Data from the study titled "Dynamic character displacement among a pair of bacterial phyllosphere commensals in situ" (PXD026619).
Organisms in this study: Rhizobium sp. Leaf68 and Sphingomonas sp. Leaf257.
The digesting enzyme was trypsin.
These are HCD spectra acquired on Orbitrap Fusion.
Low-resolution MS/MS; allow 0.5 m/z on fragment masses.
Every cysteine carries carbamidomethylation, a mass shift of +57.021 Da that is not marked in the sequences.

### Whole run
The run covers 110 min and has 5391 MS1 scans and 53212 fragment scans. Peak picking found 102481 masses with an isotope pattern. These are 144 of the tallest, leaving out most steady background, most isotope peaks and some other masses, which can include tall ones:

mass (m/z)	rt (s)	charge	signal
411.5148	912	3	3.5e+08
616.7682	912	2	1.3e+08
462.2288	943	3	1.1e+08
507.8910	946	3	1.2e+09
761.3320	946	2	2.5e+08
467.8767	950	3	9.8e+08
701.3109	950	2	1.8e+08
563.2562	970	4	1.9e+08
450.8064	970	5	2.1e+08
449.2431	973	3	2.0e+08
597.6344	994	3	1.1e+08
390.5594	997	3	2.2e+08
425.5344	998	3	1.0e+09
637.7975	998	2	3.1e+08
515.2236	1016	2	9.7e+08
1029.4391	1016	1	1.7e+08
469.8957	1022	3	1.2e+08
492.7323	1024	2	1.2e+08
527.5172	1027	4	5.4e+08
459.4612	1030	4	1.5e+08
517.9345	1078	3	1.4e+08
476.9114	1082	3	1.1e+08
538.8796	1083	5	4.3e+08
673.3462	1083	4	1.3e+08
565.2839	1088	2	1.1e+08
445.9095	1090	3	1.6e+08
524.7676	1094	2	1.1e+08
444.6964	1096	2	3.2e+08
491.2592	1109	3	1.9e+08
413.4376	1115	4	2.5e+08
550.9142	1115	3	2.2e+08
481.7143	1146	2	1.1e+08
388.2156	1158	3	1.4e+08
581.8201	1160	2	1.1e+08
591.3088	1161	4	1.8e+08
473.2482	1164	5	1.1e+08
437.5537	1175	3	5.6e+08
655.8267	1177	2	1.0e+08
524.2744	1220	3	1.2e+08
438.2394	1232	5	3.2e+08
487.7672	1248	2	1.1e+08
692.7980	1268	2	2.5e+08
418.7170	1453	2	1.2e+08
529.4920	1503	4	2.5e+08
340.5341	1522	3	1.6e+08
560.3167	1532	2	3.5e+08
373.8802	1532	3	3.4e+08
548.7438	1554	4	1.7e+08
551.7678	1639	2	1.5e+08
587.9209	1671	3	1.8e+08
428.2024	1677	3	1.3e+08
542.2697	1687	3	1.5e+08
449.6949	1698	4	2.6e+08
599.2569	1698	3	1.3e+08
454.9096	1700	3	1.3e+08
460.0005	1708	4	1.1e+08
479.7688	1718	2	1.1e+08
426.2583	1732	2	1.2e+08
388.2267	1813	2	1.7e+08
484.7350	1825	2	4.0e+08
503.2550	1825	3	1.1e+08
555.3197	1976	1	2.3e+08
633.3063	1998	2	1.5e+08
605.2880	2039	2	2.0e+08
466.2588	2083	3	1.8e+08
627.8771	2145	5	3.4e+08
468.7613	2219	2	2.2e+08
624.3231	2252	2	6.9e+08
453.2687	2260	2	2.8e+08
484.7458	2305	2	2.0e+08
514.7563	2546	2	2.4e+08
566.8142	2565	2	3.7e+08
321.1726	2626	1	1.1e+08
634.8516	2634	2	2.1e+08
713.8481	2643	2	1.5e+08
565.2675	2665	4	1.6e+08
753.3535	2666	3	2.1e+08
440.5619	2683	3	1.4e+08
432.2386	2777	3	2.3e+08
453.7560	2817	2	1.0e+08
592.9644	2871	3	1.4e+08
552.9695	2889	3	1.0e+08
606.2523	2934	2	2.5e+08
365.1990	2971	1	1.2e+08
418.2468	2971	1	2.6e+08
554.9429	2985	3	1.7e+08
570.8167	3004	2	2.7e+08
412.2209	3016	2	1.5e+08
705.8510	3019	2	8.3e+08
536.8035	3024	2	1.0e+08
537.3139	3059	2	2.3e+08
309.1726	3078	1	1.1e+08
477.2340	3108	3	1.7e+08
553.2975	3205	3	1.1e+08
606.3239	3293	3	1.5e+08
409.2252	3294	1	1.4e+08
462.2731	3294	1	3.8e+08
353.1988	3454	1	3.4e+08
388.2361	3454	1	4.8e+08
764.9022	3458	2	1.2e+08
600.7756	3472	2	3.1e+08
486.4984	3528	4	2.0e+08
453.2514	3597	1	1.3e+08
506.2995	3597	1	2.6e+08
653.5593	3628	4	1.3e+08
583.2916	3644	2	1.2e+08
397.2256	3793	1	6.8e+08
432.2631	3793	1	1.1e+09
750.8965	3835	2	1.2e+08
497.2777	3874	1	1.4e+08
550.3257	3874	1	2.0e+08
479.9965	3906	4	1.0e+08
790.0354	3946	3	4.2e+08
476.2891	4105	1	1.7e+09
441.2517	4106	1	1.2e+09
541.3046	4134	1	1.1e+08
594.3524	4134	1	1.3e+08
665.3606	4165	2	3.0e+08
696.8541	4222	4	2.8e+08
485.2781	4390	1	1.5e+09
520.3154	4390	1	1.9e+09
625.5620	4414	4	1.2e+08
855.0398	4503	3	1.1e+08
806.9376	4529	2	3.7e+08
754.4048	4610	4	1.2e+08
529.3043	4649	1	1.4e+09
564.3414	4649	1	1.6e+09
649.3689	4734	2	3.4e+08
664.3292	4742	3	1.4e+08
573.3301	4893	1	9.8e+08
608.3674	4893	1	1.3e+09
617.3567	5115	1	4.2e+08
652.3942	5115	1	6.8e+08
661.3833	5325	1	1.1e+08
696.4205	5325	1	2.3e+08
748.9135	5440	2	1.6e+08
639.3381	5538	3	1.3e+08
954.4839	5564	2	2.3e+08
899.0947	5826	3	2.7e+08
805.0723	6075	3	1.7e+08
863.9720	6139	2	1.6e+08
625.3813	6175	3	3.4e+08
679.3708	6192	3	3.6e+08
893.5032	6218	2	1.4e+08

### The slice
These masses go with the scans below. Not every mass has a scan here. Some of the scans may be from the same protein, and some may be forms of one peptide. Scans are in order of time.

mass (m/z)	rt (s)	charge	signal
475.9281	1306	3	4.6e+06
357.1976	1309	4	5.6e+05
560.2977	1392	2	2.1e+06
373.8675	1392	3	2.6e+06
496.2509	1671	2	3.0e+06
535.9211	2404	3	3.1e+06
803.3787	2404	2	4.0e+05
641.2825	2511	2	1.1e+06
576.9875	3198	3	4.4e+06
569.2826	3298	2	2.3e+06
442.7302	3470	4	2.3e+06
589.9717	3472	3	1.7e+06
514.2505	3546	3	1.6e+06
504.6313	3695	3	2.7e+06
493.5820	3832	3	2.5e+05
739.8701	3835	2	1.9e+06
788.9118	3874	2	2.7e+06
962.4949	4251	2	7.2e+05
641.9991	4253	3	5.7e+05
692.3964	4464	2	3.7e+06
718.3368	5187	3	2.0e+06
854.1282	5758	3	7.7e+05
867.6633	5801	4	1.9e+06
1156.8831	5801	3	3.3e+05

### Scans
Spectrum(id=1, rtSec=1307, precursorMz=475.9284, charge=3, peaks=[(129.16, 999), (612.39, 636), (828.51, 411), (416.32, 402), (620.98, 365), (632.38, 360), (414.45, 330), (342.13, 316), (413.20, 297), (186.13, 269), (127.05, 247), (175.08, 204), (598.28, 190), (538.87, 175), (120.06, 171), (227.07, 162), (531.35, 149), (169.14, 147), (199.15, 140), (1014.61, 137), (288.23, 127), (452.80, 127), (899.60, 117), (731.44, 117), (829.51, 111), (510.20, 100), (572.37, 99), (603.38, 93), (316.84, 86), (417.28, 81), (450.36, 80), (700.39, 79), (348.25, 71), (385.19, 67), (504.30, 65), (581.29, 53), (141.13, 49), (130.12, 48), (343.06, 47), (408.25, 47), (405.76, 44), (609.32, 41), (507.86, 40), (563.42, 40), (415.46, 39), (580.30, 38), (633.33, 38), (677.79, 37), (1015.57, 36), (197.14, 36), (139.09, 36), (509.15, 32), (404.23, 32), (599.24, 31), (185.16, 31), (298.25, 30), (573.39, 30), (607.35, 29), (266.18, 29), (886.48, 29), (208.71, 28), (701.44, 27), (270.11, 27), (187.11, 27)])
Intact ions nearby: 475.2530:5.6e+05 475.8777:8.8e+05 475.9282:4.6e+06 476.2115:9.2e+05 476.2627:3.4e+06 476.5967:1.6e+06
Fragment matches:
- 129.16: y1-H2O+
- 169.14: b2-NH3+
- 186.13: b2+
- 208.71: y3++
- 316.84: y5++
- 348.25: b7++
- 405.76: y7-H2O++
- 414.45: y11+++ or y7++
- 416.32: y3+
- 417.28: y3+ M+1
- 450.36: y8++
- 507.86: y9++
- 510.20: b5-NH3+
- 531.35: y4+
- 572.37: y10++
- 580.30: b6-H2O+
- 581.29: b6-NH3+
- 598.28: b6+
- 599.24: b6+ M+1
- 620.98: y11++
- 632.38: y5+
- 633.33: y5+ M+1
- 731.44: y6+
- 828.51: y7+
- 829.51: y7+ M+1
- 899.60: y8+
- 1014.61: y9+
- 1015.57: y9+ M+1
Plausible peptides:
1. GKPEDAPVTDLRK - 99%

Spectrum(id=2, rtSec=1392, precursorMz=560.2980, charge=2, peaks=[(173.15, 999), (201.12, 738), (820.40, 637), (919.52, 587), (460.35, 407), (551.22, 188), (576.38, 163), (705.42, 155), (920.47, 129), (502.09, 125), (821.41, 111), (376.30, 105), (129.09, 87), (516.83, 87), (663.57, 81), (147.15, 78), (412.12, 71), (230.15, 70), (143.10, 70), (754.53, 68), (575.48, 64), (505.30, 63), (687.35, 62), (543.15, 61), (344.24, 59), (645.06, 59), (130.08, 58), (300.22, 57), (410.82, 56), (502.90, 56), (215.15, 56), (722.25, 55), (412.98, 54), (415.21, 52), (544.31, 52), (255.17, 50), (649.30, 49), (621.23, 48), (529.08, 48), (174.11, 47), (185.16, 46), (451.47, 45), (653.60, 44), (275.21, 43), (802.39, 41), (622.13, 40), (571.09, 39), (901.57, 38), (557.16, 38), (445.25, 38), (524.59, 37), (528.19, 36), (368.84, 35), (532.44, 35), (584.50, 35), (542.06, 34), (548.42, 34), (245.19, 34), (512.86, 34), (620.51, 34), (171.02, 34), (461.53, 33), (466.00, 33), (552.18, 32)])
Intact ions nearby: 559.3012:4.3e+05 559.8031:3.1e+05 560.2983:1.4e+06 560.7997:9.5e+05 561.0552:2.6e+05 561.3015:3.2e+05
Fragment matches:
- 129.09: y1-H2O+
- 147.15: y1+
- 173.15: a2+
- 201.12: b2+
- 275.21: y2+
- 300.22: b3+
- 376.30: y3+
- 415.21: b4+
- 460.35: y8++
- 505.30: y4+
- 516.83: y9++
- 544.31: b5+
- 551.22: precursor-H2O++
- 576.38: y5+
- 687.35: y6-H2O+
- 705.42: y6+
- 802.39: y7-H2O+
- 820.40: y7+
- 821.41: y7+ M+1
- 901.57: y8-H2O+
- 919.52: y8+
- 920.47: y8+ M+1
Plausible peptides:
1. SLVDEAETKK - 99%

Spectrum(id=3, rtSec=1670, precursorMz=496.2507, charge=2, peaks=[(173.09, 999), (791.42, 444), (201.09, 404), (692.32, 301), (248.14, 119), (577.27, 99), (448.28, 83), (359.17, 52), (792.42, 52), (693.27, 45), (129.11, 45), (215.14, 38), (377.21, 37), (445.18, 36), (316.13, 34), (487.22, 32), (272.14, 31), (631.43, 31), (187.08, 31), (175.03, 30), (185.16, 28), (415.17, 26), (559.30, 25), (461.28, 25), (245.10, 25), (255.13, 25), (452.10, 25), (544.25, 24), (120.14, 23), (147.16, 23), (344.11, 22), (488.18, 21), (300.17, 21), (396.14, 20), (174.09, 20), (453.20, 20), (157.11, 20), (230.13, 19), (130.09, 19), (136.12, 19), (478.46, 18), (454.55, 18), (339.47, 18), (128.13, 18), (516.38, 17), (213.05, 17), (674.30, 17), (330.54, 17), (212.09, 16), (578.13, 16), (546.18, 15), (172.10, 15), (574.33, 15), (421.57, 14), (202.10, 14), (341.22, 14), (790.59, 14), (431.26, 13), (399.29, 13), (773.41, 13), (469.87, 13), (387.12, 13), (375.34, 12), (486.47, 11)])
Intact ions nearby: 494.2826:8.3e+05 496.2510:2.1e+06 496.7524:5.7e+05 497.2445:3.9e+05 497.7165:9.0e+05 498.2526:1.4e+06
Against scan 2, this peptide measures about 128.09 Da lighter. The peaks in common include scan 2's b2+, b3+, b4+, b5+ and y1+. Moved by the same mass: that scan's y3+ to 248.14 (y2+ here), y4+ to 377.21 (y3+ here), y5+ to 448.28 (y4+ here), y6+ to 577.27 (y5+ here), y7+ to 692.32 (y6+ here).
Fragment matches:
- 129.11: y1-H2O+
- 147.16: y1+
- 173.09: a2+
- 201.09: b2+
- 248.14: y2+
- 272.14: a3+
- 300.17: b3+
- 359.17: y3-H2O+
- 377.21: y3+
- 415.17: b4+
- 448.28: y4+
- 487.22: precursor-H2O++
- 544.25: b5+
- 559.30: y5-H2O+
- 577.27: y5+
- 578.13: y5+ M+1
- 692.32: y6+
- 693.27: y6+ M+1
- 791.42: y7+
- 792.42: y7+ M+1
Plausible peptides:
1. SLVDEAETK - 99%

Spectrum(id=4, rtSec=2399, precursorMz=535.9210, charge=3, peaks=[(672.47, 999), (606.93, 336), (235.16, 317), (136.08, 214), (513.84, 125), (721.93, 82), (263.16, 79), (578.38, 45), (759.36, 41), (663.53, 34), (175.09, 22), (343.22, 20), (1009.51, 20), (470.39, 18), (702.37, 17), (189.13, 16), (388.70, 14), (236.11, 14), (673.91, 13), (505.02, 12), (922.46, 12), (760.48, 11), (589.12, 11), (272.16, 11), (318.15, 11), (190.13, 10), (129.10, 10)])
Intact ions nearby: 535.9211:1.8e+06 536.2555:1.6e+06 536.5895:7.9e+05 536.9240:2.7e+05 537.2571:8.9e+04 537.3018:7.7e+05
Fragment matches:
- 136.08: imm. Y
- 175.09: y1+
- 235.16: a2+
- 263.16: b2+
- 513.84: y9++
- 578.38: y10++
- 606.93: y11++
- 663.53: y12-H2O++
- 672.47: y12++
- 721.93: y13++
- 759.36: y7-NH3+
- 760.48: y7-NH3+ M+1
Plausible peptides:
1. YVMGESYGGYRAPR - 99%

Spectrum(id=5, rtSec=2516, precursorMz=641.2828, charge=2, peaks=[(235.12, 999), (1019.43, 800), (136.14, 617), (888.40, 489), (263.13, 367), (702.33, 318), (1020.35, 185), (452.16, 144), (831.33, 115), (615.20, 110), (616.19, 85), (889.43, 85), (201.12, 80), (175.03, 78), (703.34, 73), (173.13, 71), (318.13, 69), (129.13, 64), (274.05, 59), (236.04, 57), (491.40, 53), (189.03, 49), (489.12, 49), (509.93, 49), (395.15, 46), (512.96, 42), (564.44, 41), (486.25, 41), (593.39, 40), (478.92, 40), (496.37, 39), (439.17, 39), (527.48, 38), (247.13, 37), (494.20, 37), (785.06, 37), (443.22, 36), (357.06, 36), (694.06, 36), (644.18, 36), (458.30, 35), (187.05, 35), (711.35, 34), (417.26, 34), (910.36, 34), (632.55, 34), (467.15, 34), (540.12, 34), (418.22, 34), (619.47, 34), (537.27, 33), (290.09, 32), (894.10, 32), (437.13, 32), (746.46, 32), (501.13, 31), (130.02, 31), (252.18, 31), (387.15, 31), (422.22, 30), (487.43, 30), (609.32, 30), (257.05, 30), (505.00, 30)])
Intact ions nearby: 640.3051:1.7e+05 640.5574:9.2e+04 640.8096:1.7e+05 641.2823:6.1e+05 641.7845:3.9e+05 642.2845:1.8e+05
Fragment matches:
- 175.03: y1+
- 235.12: a2+
- 263.13: b2+
- 395.15: y3+
- 452.16: y4+
- 615.20: y5+
- 702.33: y6+
- 703.34: y6+ M+1
- 831.33: y7+
- 888.40: y8+
- 889.43: y8+ M+1
- 1019.43: y9+
- 1020.35: y9+ M+1
Plausible peptides:
1. YVMGESYGGYR - 99%

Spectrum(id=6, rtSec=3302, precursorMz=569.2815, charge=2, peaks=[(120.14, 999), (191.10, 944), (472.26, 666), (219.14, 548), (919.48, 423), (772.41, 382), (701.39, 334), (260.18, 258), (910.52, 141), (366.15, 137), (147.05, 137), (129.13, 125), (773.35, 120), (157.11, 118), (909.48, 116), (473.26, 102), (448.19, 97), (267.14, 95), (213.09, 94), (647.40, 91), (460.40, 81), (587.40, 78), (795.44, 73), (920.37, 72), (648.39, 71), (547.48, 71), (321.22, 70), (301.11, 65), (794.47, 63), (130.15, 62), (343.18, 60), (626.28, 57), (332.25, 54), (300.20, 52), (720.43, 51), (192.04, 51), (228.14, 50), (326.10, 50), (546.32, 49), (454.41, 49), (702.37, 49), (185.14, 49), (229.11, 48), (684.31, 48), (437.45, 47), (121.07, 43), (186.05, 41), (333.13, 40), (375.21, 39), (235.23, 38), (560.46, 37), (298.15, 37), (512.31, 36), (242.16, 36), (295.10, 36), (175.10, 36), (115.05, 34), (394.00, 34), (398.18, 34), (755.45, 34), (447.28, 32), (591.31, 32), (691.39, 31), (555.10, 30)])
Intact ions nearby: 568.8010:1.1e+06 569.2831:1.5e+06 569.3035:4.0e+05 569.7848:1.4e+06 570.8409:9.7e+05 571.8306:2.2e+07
Fragment matches:
- 120.14: imm. F
- 129.13: y1-H2O+
- 147.05: y1+
- 191.10: a2+
- 219.14: b2+
- 242.16: y2-H2O+
- 260.18: y2+
- 366.15: b3+
- 375.21: y3+
- 460.40: y8++
- 472.26: y4+
- 473.26: y4+ M+1
- 587.40: y5+
- 684.31: y6-NH3+
- 701.39: y6+
- 702.37: y6+ M+1
- 755.45: y7-NH3+
- 772.41: y7+
- 773.35: y7+ M+1
- 919.48: y8+
- 920.37: y8+ M+1
Plausible peptides:
1. AFFANDPDIK - 99%

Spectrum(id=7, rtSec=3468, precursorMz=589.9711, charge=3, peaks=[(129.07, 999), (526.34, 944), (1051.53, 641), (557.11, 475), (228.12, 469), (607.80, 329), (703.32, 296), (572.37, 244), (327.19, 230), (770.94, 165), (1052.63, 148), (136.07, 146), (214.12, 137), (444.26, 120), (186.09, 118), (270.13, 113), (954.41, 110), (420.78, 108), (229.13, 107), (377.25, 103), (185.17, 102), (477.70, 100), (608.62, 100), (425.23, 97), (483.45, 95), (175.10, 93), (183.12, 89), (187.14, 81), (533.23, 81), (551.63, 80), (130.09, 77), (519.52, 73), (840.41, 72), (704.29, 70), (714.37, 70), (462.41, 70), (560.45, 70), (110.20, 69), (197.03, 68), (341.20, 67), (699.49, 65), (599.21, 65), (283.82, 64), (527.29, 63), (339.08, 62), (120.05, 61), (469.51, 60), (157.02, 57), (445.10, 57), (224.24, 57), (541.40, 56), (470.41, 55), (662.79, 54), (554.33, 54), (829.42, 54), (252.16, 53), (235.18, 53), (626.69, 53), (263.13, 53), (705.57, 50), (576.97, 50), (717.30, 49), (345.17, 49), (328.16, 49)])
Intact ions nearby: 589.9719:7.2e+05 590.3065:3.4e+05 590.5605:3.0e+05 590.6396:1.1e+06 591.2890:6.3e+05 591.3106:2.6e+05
Fragment matches:
- 110.20: imm. H
- 120.05: imm. F
- 136.07: imm. Y
- 175.10: y1+
- 228.12: b2+ or b4++
- 341.20: b3+
- 420.78: y6++
- 425.23: y3+
- 477.70: y8++
- 526.34: y9++
- 533.23: b10++
- 557.11: y14+++
- 572.37: y4+
- 607.80: y10++
- 699.49: b6-H2O+
- 703.32: y5+
- 704.29: y5+ M+1
- 714.37: y12++
- 717.30: b6+
- 770.94: y13++
- 840.41: y6+
- 954.41: y8+
- 1051.53: y9+
- 1052.63: y9+ M+1
Plausible peptides:
1. VKLNVYPGGHMFYSR - 99%

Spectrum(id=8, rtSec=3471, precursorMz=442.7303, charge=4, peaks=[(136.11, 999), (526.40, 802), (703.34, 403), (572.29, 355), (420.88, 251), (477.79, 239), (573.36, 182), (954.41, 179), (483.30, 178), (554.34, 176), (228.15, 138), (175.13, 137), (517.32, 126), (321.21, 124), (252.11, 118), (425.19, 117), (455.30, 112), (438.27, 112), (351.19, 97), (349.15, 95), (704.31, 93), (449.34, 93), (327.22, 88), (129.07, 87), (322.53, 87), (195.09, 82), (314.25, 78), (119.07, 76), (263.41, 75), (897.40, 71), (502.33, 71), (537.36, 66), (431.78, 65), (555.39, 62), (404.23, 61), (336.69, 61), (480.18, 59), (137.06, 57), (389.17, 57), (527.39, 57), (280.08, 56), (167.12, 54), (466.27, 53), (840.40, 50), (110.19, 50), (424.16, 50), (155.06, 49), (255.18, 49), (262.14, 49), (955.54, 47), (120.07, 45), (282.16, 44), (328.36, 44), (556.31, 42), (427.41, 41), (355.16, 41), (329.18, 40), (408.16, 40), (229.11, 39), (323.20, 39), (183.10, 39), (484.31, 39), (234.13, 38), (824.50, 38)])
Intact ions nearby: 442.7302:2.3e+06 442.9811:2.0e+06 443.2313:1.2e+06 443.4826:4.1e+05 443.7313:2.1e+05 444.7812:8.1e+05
The same neutral mass as scan 7, in a different charge state and at about the same time. The peaks in common include that scan's y3+, y4+, y5+, y6+, y6++, y8+, y8++ and y9++.
Fragment matches:
- 110.19: imm. H
- 136.11: imm. Y
- 175.13: y1+
- 228.15: b2+
- 262.14: y2+
- 323.20: b3-H2O+
- 351.19: y9+++
- 420.88: y6++
- 425.19: y3+
- 449.34: y7++
- 455.30: b4+
- 477.79: y8++
- 517.32: y9-H2O++
- 526.40: y9++
- 537.36: b5-NH3+
- 554.34: b5+
- 555.39: b5+ M+1
- 572.29: y4+
- 703.34: y5+
- 704.31: y5+ M+1
- 840.40: y6+
- 897.40: y7+
- 954.41: y8+
- 955.54: y8+ M+1
Plausible peptides:
1. VKLNVYPGGHMFYSR - 99%

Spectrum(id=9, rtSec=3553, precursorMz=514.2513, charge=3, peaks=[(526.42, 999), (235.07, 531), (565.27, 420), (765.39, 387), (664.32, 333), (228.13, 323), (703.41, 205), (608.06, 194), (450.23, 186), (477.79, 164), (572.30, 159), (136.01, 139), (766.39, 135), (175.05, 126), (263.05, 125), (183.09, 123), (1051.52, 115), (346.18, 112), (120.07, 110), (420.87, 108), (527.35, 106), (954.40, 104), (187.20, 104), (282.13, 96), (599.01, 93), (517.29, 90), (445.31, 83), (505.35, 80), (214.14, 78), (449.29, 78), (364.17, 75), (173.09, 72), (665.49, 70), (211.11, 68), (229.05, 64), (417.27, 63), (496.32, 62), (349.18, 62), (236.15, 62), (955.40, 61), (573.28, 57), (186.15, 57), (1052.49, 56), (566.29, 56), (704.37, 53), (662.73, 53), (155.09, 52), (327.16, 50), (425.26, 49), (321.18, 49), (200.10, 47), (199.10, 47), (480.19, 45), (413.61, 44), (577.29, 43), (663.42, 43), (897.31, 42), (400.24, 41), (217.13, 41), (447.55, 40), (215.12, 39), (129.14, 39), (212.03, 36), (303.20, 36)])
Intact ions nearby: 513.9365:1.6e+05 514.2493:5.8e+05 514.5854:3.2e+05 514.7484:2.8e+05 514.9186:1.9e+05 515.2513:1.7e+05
Compared with scan 7, this peptide measures about 227.16 Da lighter. Shared peaks include scan 7's y4+, y5+, y6++, y8+, y8++, y9+, y9++ and y10++.
Fragment matches:
- 120.07: imm. F
- 136.01: imm. Y
- 175.05: y1+
- 200.10: a2+
- 211.11: b2-NH3+
- 228.13: b2+
- 327.16: b3+
- 420.87: y6++
- 425.26: y3+
- 449.29: y7++
- 477.79: y8++
- 517.29: y9-H2O++
- 526.42: y9++
- 572.30: y4+
- 573.28: y4+ M+1
- 599.01: y10-H2O++
- 608.06: y10++
- 703.41: y5+
- 704.37: y5+ M+1
- 897.31: y7+
- 954.40: y8+
- 955.40: y8+ M+1
- 1051.52: y9+
- 1052.49: y9+ M+1
Plausible peptides:
1. LNVYPGGHMFYSR - 99%

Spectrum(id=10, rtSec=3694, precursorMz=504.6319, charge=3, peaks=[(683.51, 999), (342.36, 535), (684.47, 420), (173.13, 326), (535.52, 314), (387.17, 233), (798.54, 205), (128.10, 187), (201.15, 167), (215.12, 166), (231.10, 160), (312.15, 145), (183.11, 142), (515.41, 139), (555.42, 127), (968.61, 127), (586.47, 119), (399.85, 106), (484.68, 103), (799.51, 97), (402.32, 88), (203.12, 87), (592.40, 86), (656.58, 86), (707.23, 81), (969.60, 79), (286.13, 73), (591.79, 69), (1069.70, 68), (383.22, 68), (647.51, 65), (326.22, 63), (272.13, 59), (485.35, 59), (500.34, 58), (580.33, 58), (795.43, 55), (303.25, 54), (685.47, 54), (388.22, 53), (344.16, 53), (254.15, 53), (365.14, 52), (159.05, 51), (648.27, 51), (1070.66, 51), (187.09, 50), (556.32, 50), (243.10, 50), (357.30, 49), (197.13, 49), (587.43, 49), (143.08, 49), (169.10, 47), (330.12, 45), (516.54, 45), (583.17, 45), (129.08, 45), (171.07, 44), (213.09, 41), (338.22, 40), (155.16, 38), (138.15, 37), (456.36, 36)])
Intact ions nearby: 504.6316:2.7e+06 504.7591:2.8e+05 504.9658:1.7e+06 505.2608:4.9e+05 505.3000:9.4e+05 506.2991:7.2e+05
Fragment matches:
- 173.13: a2+
- 183.11: b2-H2O+
- 201.15: b2+
- 303.25: y2+
- 312.15: b3-H2O+
- 330.12: b3+
- 342.36: y6++
- 399.85: y7++
- 402.32: y3+
- 456.36: y8++
- 484.68: y9++
- 515.41: y4+
- 516.54: y4+ M+1
- 535.52: y10++
- 586.47: y5+
- 587.43: y5+ M+1
- 656.58: y12++
- 683.51: y6+
- 684.47: y6+ M+1
- 707.23: y13++
- 798.54: y7+
- 799.51: y7+ M+1
- 968.61: y9+
- 969.60: y9+ M+1
- 1069.70: y10+
- 1070.66: y10+ M+1
Plausible peptides:
1. VTELTGLDPALVRK - 99%

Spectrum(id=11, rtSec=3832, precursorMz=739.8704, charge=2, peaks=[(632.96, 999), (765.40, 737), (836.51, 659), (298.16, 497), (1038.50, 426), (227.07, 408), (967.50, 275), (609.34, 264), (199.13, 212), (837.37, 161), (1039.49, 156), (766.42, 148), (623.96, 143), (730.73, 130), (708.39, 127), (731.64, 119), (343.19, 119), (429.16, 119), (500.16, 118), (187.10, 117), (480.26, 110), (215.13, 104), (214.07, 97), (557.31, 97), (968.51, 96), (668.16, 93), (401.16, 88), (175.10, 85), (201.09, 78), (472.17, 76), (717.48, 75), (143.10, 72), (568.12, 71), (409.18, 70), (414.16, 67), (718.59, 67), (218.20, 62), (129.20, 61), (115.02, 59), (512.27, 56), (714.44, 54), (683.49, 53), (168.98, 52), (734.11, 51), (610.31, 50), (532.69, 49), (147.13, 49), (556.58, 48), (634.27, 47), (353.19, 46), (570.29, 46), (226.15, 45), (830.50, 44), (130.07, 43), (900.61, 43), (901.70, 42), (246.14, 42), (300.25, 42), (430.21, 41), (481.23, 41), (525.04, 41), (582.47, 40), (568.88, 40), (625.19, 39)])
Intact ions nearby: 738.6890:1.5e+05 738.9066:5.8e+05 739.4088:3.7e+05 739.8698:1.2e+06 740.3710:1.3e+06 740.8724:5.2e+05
Fragment matches:
- 175.10: y1+
- 187.10: a2+
- 215.13: b2+
- 246.14: y2+
- 409.18: y3+
- 480.26: y4+
- 481.23: y4+ M+1
- 512.27: b5+
- 609.34: y5+
- 610.31: y5+ M+1
- 623.96: y12-H2O++
- 632.96: y12++
- 683.49: y13++
- 708.39: y6+
- 714.44: b7+
- 730.73: precursor-H2O++
- 765.40: y7+
- 766.42: y7+ M+1
- 836.51: y8+
- 837.37: y8+ M+1
- 967.50: y9+
- 968.51: y9+ M+1
- 1038.50: y10+
- 1039.49: y10+ M+1
Plausible peptides:
1. LTPEAMAGVEAYAR - 99%

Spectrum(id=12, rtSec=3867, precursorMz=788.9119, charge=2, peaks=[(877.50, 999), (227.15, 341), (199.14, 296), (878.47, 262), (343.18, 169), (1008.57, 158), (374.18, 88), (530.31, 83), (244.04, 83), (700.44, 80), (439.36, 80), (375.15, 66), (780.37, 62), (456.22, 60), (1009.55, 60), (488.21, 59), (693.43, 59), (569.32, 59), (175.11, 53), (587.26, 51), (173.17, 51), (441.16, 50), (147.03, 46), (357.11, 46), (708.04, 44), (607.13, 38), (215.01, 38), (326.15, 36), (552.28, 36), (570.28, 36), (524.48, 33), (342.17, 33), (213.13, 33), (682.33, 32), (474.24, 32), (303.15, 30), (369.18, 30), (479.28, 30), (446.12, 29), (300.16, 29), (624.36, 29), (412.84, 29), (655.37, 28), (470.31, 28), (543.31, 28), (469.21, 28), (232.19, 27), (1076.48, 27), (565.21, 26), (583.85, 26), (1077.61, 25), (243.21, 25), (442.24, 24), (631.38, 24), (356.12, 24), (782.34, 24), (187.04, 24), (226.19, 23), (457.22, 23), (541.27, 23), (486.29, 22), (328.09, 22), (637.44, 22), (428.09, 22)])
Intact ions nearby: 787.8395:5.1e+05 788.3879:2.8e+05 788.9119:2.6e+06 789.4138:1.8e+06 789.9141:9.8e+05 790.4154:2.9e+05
Fragment matches:
- 175.11: y1+
- 199.14: a2+
- 227.15: b2+
- 303.15: y2+
- 326.15: b3+
- 374.18: y3+
- 456.22: y4-NH3+
- 457.22: y4-NH3+ M+1
- 530.31: y5+
- 541.27: a5+
- 552.28: b5-NH3+
- 569.32: b5+
- 682.33: b6-H2O+
- 693.43: y6+
- 700.44: b6+
- 877.50: y8+
- 878.47: y8+ M+1
- 1008.57: y9+
- 1009.55: y9+ M+1
Plausible peptides:
1. LIVDQMPSYGVAQR - 99%

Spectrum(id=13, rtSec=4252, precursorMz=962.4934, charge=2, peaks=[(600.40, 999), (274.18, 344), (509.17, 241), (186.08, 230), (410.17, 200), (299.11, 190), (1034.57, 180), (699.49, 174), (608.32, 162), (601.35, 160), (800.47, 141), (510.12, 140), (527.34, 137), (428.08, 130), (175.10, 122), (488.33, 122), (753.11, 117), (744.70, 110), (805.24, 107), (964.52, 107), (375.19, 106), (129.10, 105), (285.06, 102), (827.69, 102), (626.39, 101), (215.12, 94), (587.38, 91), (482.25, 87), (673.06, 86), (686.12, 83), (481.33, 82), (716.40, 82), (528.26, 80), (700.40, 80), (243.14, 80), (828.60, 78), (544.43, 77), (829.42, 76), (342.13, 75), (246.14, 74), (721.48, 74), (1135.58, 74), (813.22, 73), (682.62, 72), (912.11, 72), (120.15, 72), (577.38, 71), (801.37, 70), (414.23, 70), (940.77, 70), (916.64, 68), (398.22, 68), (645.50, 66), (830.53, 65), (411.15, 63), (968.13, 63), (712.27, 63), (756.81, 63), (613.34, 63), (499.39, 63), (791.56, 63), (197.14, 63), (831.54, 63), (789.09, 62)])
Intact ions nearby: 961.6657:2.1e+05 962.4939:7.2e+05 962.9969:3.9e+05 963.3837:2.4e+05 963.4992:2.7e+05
Fragment matches:
- 175.10: y1+
- 215.12: a2+
- 243.14: b2+
- 274.18: y2+
- 410.17: b4-H2O+
- 428.08: b4+
- 482.25: y9++
- 499.39: a5+
- 527.34: b5+
- 600.40: y6+
- 601.35: y6+ M+1
- 608.32: b6-H2O+
- 626.39: b6+
- 699.49: y7+
- 700.40: y7+ M+1
- 800.47: y8+
- 801.37: y8+ M+1
- 813.22: y15++
- 1034.57: y10+
- 1135.58: y11+
Plausible peptides:
1. EIGQVVYTAYTVPGGDVR - 99%

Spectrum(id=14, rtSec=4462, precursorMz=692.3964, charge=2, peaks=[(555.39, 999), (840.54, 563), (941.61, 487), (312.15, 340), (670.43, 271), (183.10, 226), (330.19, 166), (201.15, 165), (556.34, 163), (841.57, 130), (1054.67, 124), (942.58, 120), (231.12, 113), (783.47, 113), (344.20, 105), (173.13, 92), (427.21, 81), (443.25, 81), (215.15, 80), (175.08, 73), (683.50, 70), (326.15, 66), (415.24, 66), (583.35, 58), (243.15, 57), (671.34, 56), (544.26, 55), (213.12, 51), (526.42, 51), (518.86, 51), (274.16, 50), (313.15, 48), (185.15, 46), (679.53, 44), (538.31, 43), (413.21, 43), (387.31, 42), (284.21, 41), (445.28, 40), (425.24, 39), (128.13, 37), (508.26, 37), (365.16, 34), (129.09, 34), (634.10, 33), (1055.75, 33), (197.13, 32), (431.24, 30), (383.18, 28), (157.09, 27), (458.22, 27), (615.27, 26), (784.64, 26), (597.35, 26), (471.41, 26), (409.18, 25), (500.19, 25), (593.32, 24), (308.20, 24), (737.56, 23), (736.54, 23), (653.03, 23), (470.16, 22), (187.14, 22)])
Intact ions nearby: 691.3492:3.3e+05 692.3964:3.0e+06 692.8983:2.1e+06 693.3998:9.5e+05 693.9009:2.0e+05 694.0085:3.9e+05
Against scan 10, the neutral mass is about 128.10 Da lighter. The peaks in common include scan 10's b2+ and b3+. Moved by the same mass: scan 10's y2+ to 175.08 (y1+ here), y3+ to 274.16 (y2+ here), y4+ to 387.31 (y3+ here), y5+ to 458.22 (y4+ here), y6+ to 555.39 (y5+ here).
Fragment matches:
- 157.09: y1-H2O+
- 173.13: a2+
- 175.08: y1+
- 183.10: b2-H2O+
- 201.15: b2+
- 274.16: y2+
- 312.15: b3-H2O+
- 330.19: b3+
- 387.31: y3+
- 415.24: a4+
- 425.24: b4-H2O+
- 443.25: b4+
- 458.22: y4+
- 471.41: y9++
- 526.42: b5-H2O+
- 538.31: y5-NH3+
- 544.26: b5+
- 555.39: y5+
- 556.34: y5+ M+1
- 583.35: b6-H2O+
- 670.43: y6+
- 671.34: y6+ M+1
- 683.50: precursor-H2O++
- 783.47: y7+
- 784.64: y7+ M+1
- 840.54: y8+
- 841.57: y8+ M+1
- 941.61: y9+
- 942.58: y9+ M+1
- 1054.67: y10+
- 1055.75: y10+ M+1
Plausible peptides:
1. VTELTGLDPALVR - 99%

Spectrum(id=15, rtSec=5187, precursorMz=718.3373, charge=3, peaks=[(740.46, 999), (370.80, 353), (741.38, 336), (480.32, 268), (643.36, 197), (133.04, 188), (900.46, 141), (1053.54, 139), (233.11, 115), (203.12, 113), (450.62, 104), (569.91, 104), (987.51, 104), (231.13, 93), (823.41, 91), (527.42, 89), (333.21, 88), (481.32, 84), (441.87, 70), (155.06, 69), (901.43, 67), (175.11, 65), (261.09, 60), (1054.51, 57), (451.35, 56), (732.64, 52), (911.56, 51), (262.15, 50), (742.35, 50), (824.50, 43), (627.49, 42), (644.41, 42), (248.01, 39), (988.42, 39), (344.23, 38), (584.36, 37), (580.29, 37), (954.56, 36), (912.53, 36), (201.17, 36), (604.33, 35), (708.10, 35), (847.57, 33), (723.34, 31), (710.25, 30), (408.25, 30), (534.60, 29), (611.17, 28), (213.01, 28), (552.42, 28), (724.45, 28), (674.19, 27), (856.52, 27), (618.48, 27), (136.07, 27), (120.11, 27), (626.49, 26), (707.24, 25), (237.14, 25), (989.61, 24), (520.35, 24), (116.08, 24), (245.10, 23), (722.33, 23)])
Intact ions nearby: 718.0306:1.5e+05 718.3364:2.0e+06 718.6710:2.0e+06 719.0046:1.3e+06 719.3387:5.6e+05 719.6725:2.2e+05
Fragment matches:
- 120.11: imm. F
- 136.07: imm. Y
- 175.11: y1+
- 203.12: a2+
- 231.13: b2+
- 333.21: y3+
- 344.23: b3+
- 370.80: y6++
- 450.62: y7++
- 480.32: y4+
- 481.32: y4+ M+1
- 527.42: b9++
- 552.42: a5+
- 580.29: b5+
- 627.49: b11++
- 643.36: y5+
- 644.41: y5+ M+1
- 723.34: y6-NH3+
- 740.46: y6+
- 741.38: y6+ M+1
- 823.41: b7+
- 824.50: b7+ M+1
- 900.46: y7+
- 901.43: y7+ M+1
- 987.51: y8+
- 988.42: y8+ M+1
- 1053.54: b9+
- 1054.51: b9+ M+1
Plausible peptides:
1. VMIVHGWDDLSCPYFASR - 99%

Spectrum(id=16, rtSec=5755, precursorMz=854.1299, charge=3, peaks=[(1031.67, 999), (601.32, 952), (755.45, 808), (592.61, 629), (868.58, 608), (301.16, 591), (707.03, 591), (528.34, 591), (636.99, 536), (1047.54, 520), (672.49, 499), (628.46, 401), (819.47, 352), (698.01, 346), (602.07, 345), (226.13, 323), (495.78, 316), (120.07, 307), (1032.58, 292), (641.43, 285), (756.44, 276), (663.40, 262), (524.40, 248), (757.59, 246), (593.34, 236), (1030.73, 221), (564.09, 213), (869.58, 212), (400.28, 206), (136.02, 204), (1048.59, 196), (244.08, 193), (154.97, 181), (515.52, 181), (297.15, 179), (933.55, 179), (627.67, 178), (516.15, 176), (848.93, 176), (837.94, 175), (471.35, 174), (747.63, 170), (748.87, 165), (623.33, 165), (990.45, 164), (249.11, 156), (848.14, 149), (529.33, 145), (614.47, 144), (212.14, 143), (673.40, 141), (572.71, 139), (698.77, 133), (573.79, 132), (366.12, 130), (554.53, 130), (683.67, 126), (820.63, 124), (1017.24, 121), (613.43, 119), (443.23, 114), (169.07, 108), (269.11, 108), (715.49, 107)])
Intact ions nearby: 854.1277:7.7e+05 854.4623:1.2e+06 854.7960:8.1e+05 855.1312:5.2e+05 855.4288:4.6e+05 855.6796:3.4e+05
Fragment matches:
- 120.07: imm. F
- 136.02: imm. Y
- 226.13: a2+ or y2-H2O+
- 244.08: y2+
- 301.16: y3+
- 400.28: y4+
- 471.35: y5+
- 495.78: b9++
- 524.40: b10++
- 528.34: y6+
- 529.33: y6+ M+1
- 601.32: b5+ or b12++
- 636.99: b13++
- 641.43: y7+
- 663.40: b14-H2O++
- 672.49: b14++ or b6+
- 707.03: b15-H2O++
- 755.45: y8+
- 756.44: y8+ M+1
- 819.47: b7+
- 820.63: b7+ M+1
- 837.94: b17-H2O++
- 848.14: precursor-H2O+++
- 868.58: y9+
- 869.58: y9+ M+1
- 933.55: b8+
- 990.45: b9+
- 1017.24: b20++
- 1031.67: y10+
- 1032.58: y10+ M+1
- 1047.54: b10+
- 1048.59: b10+ M+1
Plausible peptides:
1. RPVTFAFNGGPGAASVYLNLGAVGPK - 99%

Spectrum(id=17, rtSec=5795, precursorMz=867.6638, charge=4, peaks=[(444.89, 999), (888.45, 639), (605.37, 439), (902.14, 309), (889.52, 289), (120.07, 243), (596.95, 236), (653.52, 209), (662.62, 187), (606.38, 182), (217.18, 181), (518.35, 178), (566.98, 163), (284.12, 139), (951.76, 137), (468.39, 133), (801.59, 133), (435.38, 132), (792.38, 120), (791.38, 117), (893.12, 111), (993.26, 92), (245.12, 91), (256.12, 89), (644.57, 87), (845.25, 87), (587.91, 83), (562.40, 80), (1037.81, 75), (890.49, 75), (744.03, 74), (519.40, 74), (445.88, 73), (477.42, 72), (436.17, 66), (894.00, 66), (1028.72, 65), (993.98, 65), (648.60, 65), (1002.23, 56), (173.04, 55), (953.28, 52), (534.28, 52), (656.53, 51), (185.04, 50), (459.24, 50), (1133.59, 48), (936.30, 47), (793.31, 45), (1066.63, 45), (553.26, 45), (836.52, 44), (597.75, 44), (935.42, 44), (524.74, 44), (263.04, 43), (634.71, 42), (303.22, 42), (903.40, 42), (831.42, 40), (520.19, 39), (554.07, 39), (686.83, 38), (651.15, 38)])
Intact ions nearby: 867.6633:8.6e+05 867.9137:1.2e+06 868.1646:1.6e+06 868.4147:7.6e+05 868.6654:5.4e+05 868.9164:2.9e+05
Fragment matches:
- 120.07: imm. F
- 303.22: y2+
- 444.89: y7++
- 477.42: b8++
- 562.40: b10++
- 566.98: y9++
- 605.37: y5+
- 606.38: y5+ M+1
- 662.62: b12++
- 744.03: b13++
- 791.38: y6+
- 801.59: b14++
- 845.25: b15++
- 888.45: y7+
- 889.52: y7+ M+1
- 893.12: b16-H2O++ or b24+++
- 902.14: b16++
- 935.42: b8-H2O+
- 951.76: b17++
- 953.28: b8+
- 993.26: b18-H2O++
- 1002.23: b18++
- 1037.81: b19++
- 1066.63: b9+
Plausible peptides:
1. EIHRNDSTIGSIYDSNVTAFDPFPWSSQQR - 99%

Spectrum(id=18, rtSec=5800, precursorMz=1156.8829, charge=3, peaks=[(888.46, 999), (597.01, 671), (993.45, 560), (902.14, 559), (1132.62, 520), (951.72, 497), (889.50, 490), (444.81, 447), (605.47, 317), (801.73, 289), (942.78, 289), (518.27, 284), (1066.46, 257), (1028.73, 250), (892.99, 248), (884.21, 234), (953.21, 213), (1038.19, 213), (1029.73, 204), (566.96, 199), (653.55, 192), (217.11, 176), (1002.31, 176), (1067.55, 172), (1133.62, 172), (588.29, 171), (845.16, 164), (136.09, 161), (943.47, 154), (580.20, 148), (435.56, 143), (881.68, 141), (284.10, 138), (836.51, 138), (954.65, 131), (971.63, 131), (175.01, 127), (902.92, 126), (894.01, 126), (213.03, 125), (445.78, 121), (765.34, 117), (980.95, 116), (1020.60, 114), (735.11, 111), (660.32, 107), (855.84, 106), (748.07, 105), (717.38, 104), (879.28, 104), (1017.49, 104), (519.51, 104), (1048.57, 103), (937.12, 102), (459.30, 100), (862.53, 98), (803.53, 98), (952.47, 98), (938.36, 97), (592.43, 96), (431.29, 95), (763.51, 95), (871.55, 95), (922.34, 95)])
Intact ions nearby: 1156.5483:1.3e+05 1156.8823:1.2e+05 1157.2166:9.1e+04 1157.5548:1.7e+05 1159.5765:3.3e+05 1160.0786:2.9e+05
Fragment matches:
- 136.09: imm. Y
- 175.01: y1+
- 431.29: y3+
- 444.81: y7++
- 566.96: y9++
- 588.29: y5-NH3+
- 605.47: y5+
- 765.34: b6+
- 845.16: b15++
- 888.46: y7+
- 889.50: y7+ M+1
- 902.14: b16++
- 951.72: b17++
- 993.45: b18-H2O++ or b18-NH3++
- 1002.31: b18++
- 1017.49: y8-H2O+
- 1028.73: b19-H2O++
- 1048.57: b9-H2O+
- 1066.46: b9+
- 1067.55: b9+ M+1
- 1132.62: y9+
- 1133.62: y9+ M+1
Plausible peptides:
1. EIHRNDSTIGSIYDSNVTAFDPFPWSSQQR picked at isotope +1 - 85%

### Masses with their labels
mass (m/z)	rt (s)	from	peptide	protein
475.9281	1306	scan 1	GKPEDAPVTDLRK	Peptidase S10 (A0ABU5LVC5)
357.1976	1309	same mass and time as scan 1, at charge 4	GKPEDAPVTDLRK	Peptidase S10 (A0ABU5LVC5)
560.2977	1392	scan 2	SLVDEAETKK	Peptidase S10 (A0ABU5LVC5)
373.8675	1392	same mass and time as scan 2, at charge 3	SLVDEAETKK	Peptidase S10 (A0ABU5LVC5)
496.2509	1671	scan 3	SLVDEAETK	Peptidase S10 (A0ABU5LVC5)
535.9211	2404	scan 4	YVMGESYGGYRAPR	Peptidase S10 (A0ABU5LVC5)
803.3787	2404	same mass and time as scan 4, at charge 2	YVMGESYGGYRAPR	Peptidase S10 (A0ABU5LVC5)
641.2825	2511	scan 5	YVMGESYGGYR	Peptidase S10 (A0ABU5LVC5)
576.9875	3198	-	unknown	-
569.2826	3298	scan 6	AFFANDPDIK	Peptidase S10 (A0ABU5LVC5)
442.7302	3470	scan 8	VKLNVYPGGHMFYSR	Peptidase S10 (A0ABU5LVC5)
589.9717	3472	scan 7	VKLNVYPGGHMFYSR	Peptidase S10 (A0ABU5LVC5)
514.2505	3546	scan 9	LNVYPGGHMFYSR	Peptidase S10 (A0ABU5LVC5)
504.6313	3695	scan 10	VTELTGLDPALVRK	Peptidase S10 (A0ABU5LVC5)
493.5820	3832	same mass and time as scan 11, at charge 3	LTPEAMAGVEAYAR	Peptidase S10 (A0ABU5LVC5)
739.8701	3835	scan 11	LTPEAMAGVEAYAR	Peptidase S10 (A0ABU5LVC5)
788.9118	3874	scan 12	LIVDQMPSYGVAQR	Peptidase S10 (A0ABU5LVC5)
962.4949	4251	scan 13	EIGQVVYTAYTVPGGDVR	Peptidase S10 (A0ABU5LVC5)
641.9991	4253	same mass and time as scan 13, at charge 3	EIGQVVYTAYTVPGGDVR	Peptidase S10 (A0ABU5LVC5)
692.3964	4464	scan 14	VTELTGLDPALVR	Peptidase S10 (A0ABU5LVC5)
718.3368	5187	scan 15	VMIVHGWDDLSCPYFASR	Peptidase S10 (A0ABU5LVC5)
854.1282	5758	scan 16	RPVTFAFNGGPGAASVYLNLGAVGPK	Peptidase S10 (A0ABU5LVC5)
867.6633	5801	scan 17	EIHRNDSTIGSIYDSNVTAFDPFPWSSQQR	Peptidase S10 (A0ABU5LVC5)
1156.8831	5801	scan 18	EIHRNDSTIGSIYDSNVTAFDPFPWSSQQR picked at isotope +1	Peptidase S10 (A0ABU5LVC5)

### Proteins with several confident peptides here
- Scans 1, 2, 3, 4, 5, 6, 7, 8, 9, 10, 11, 12, 13, 14, 15, 16, 17 and 18: 16 peptides of Peptidase S10 (N4G62_17815, A0ABU5LVC5, Sphingomonas sanguinis). These scans cover residues 71-114, 157-176, 197-210, 267-280, 304-317, 330-359, 406-418 and 428-474 of its 491 residues.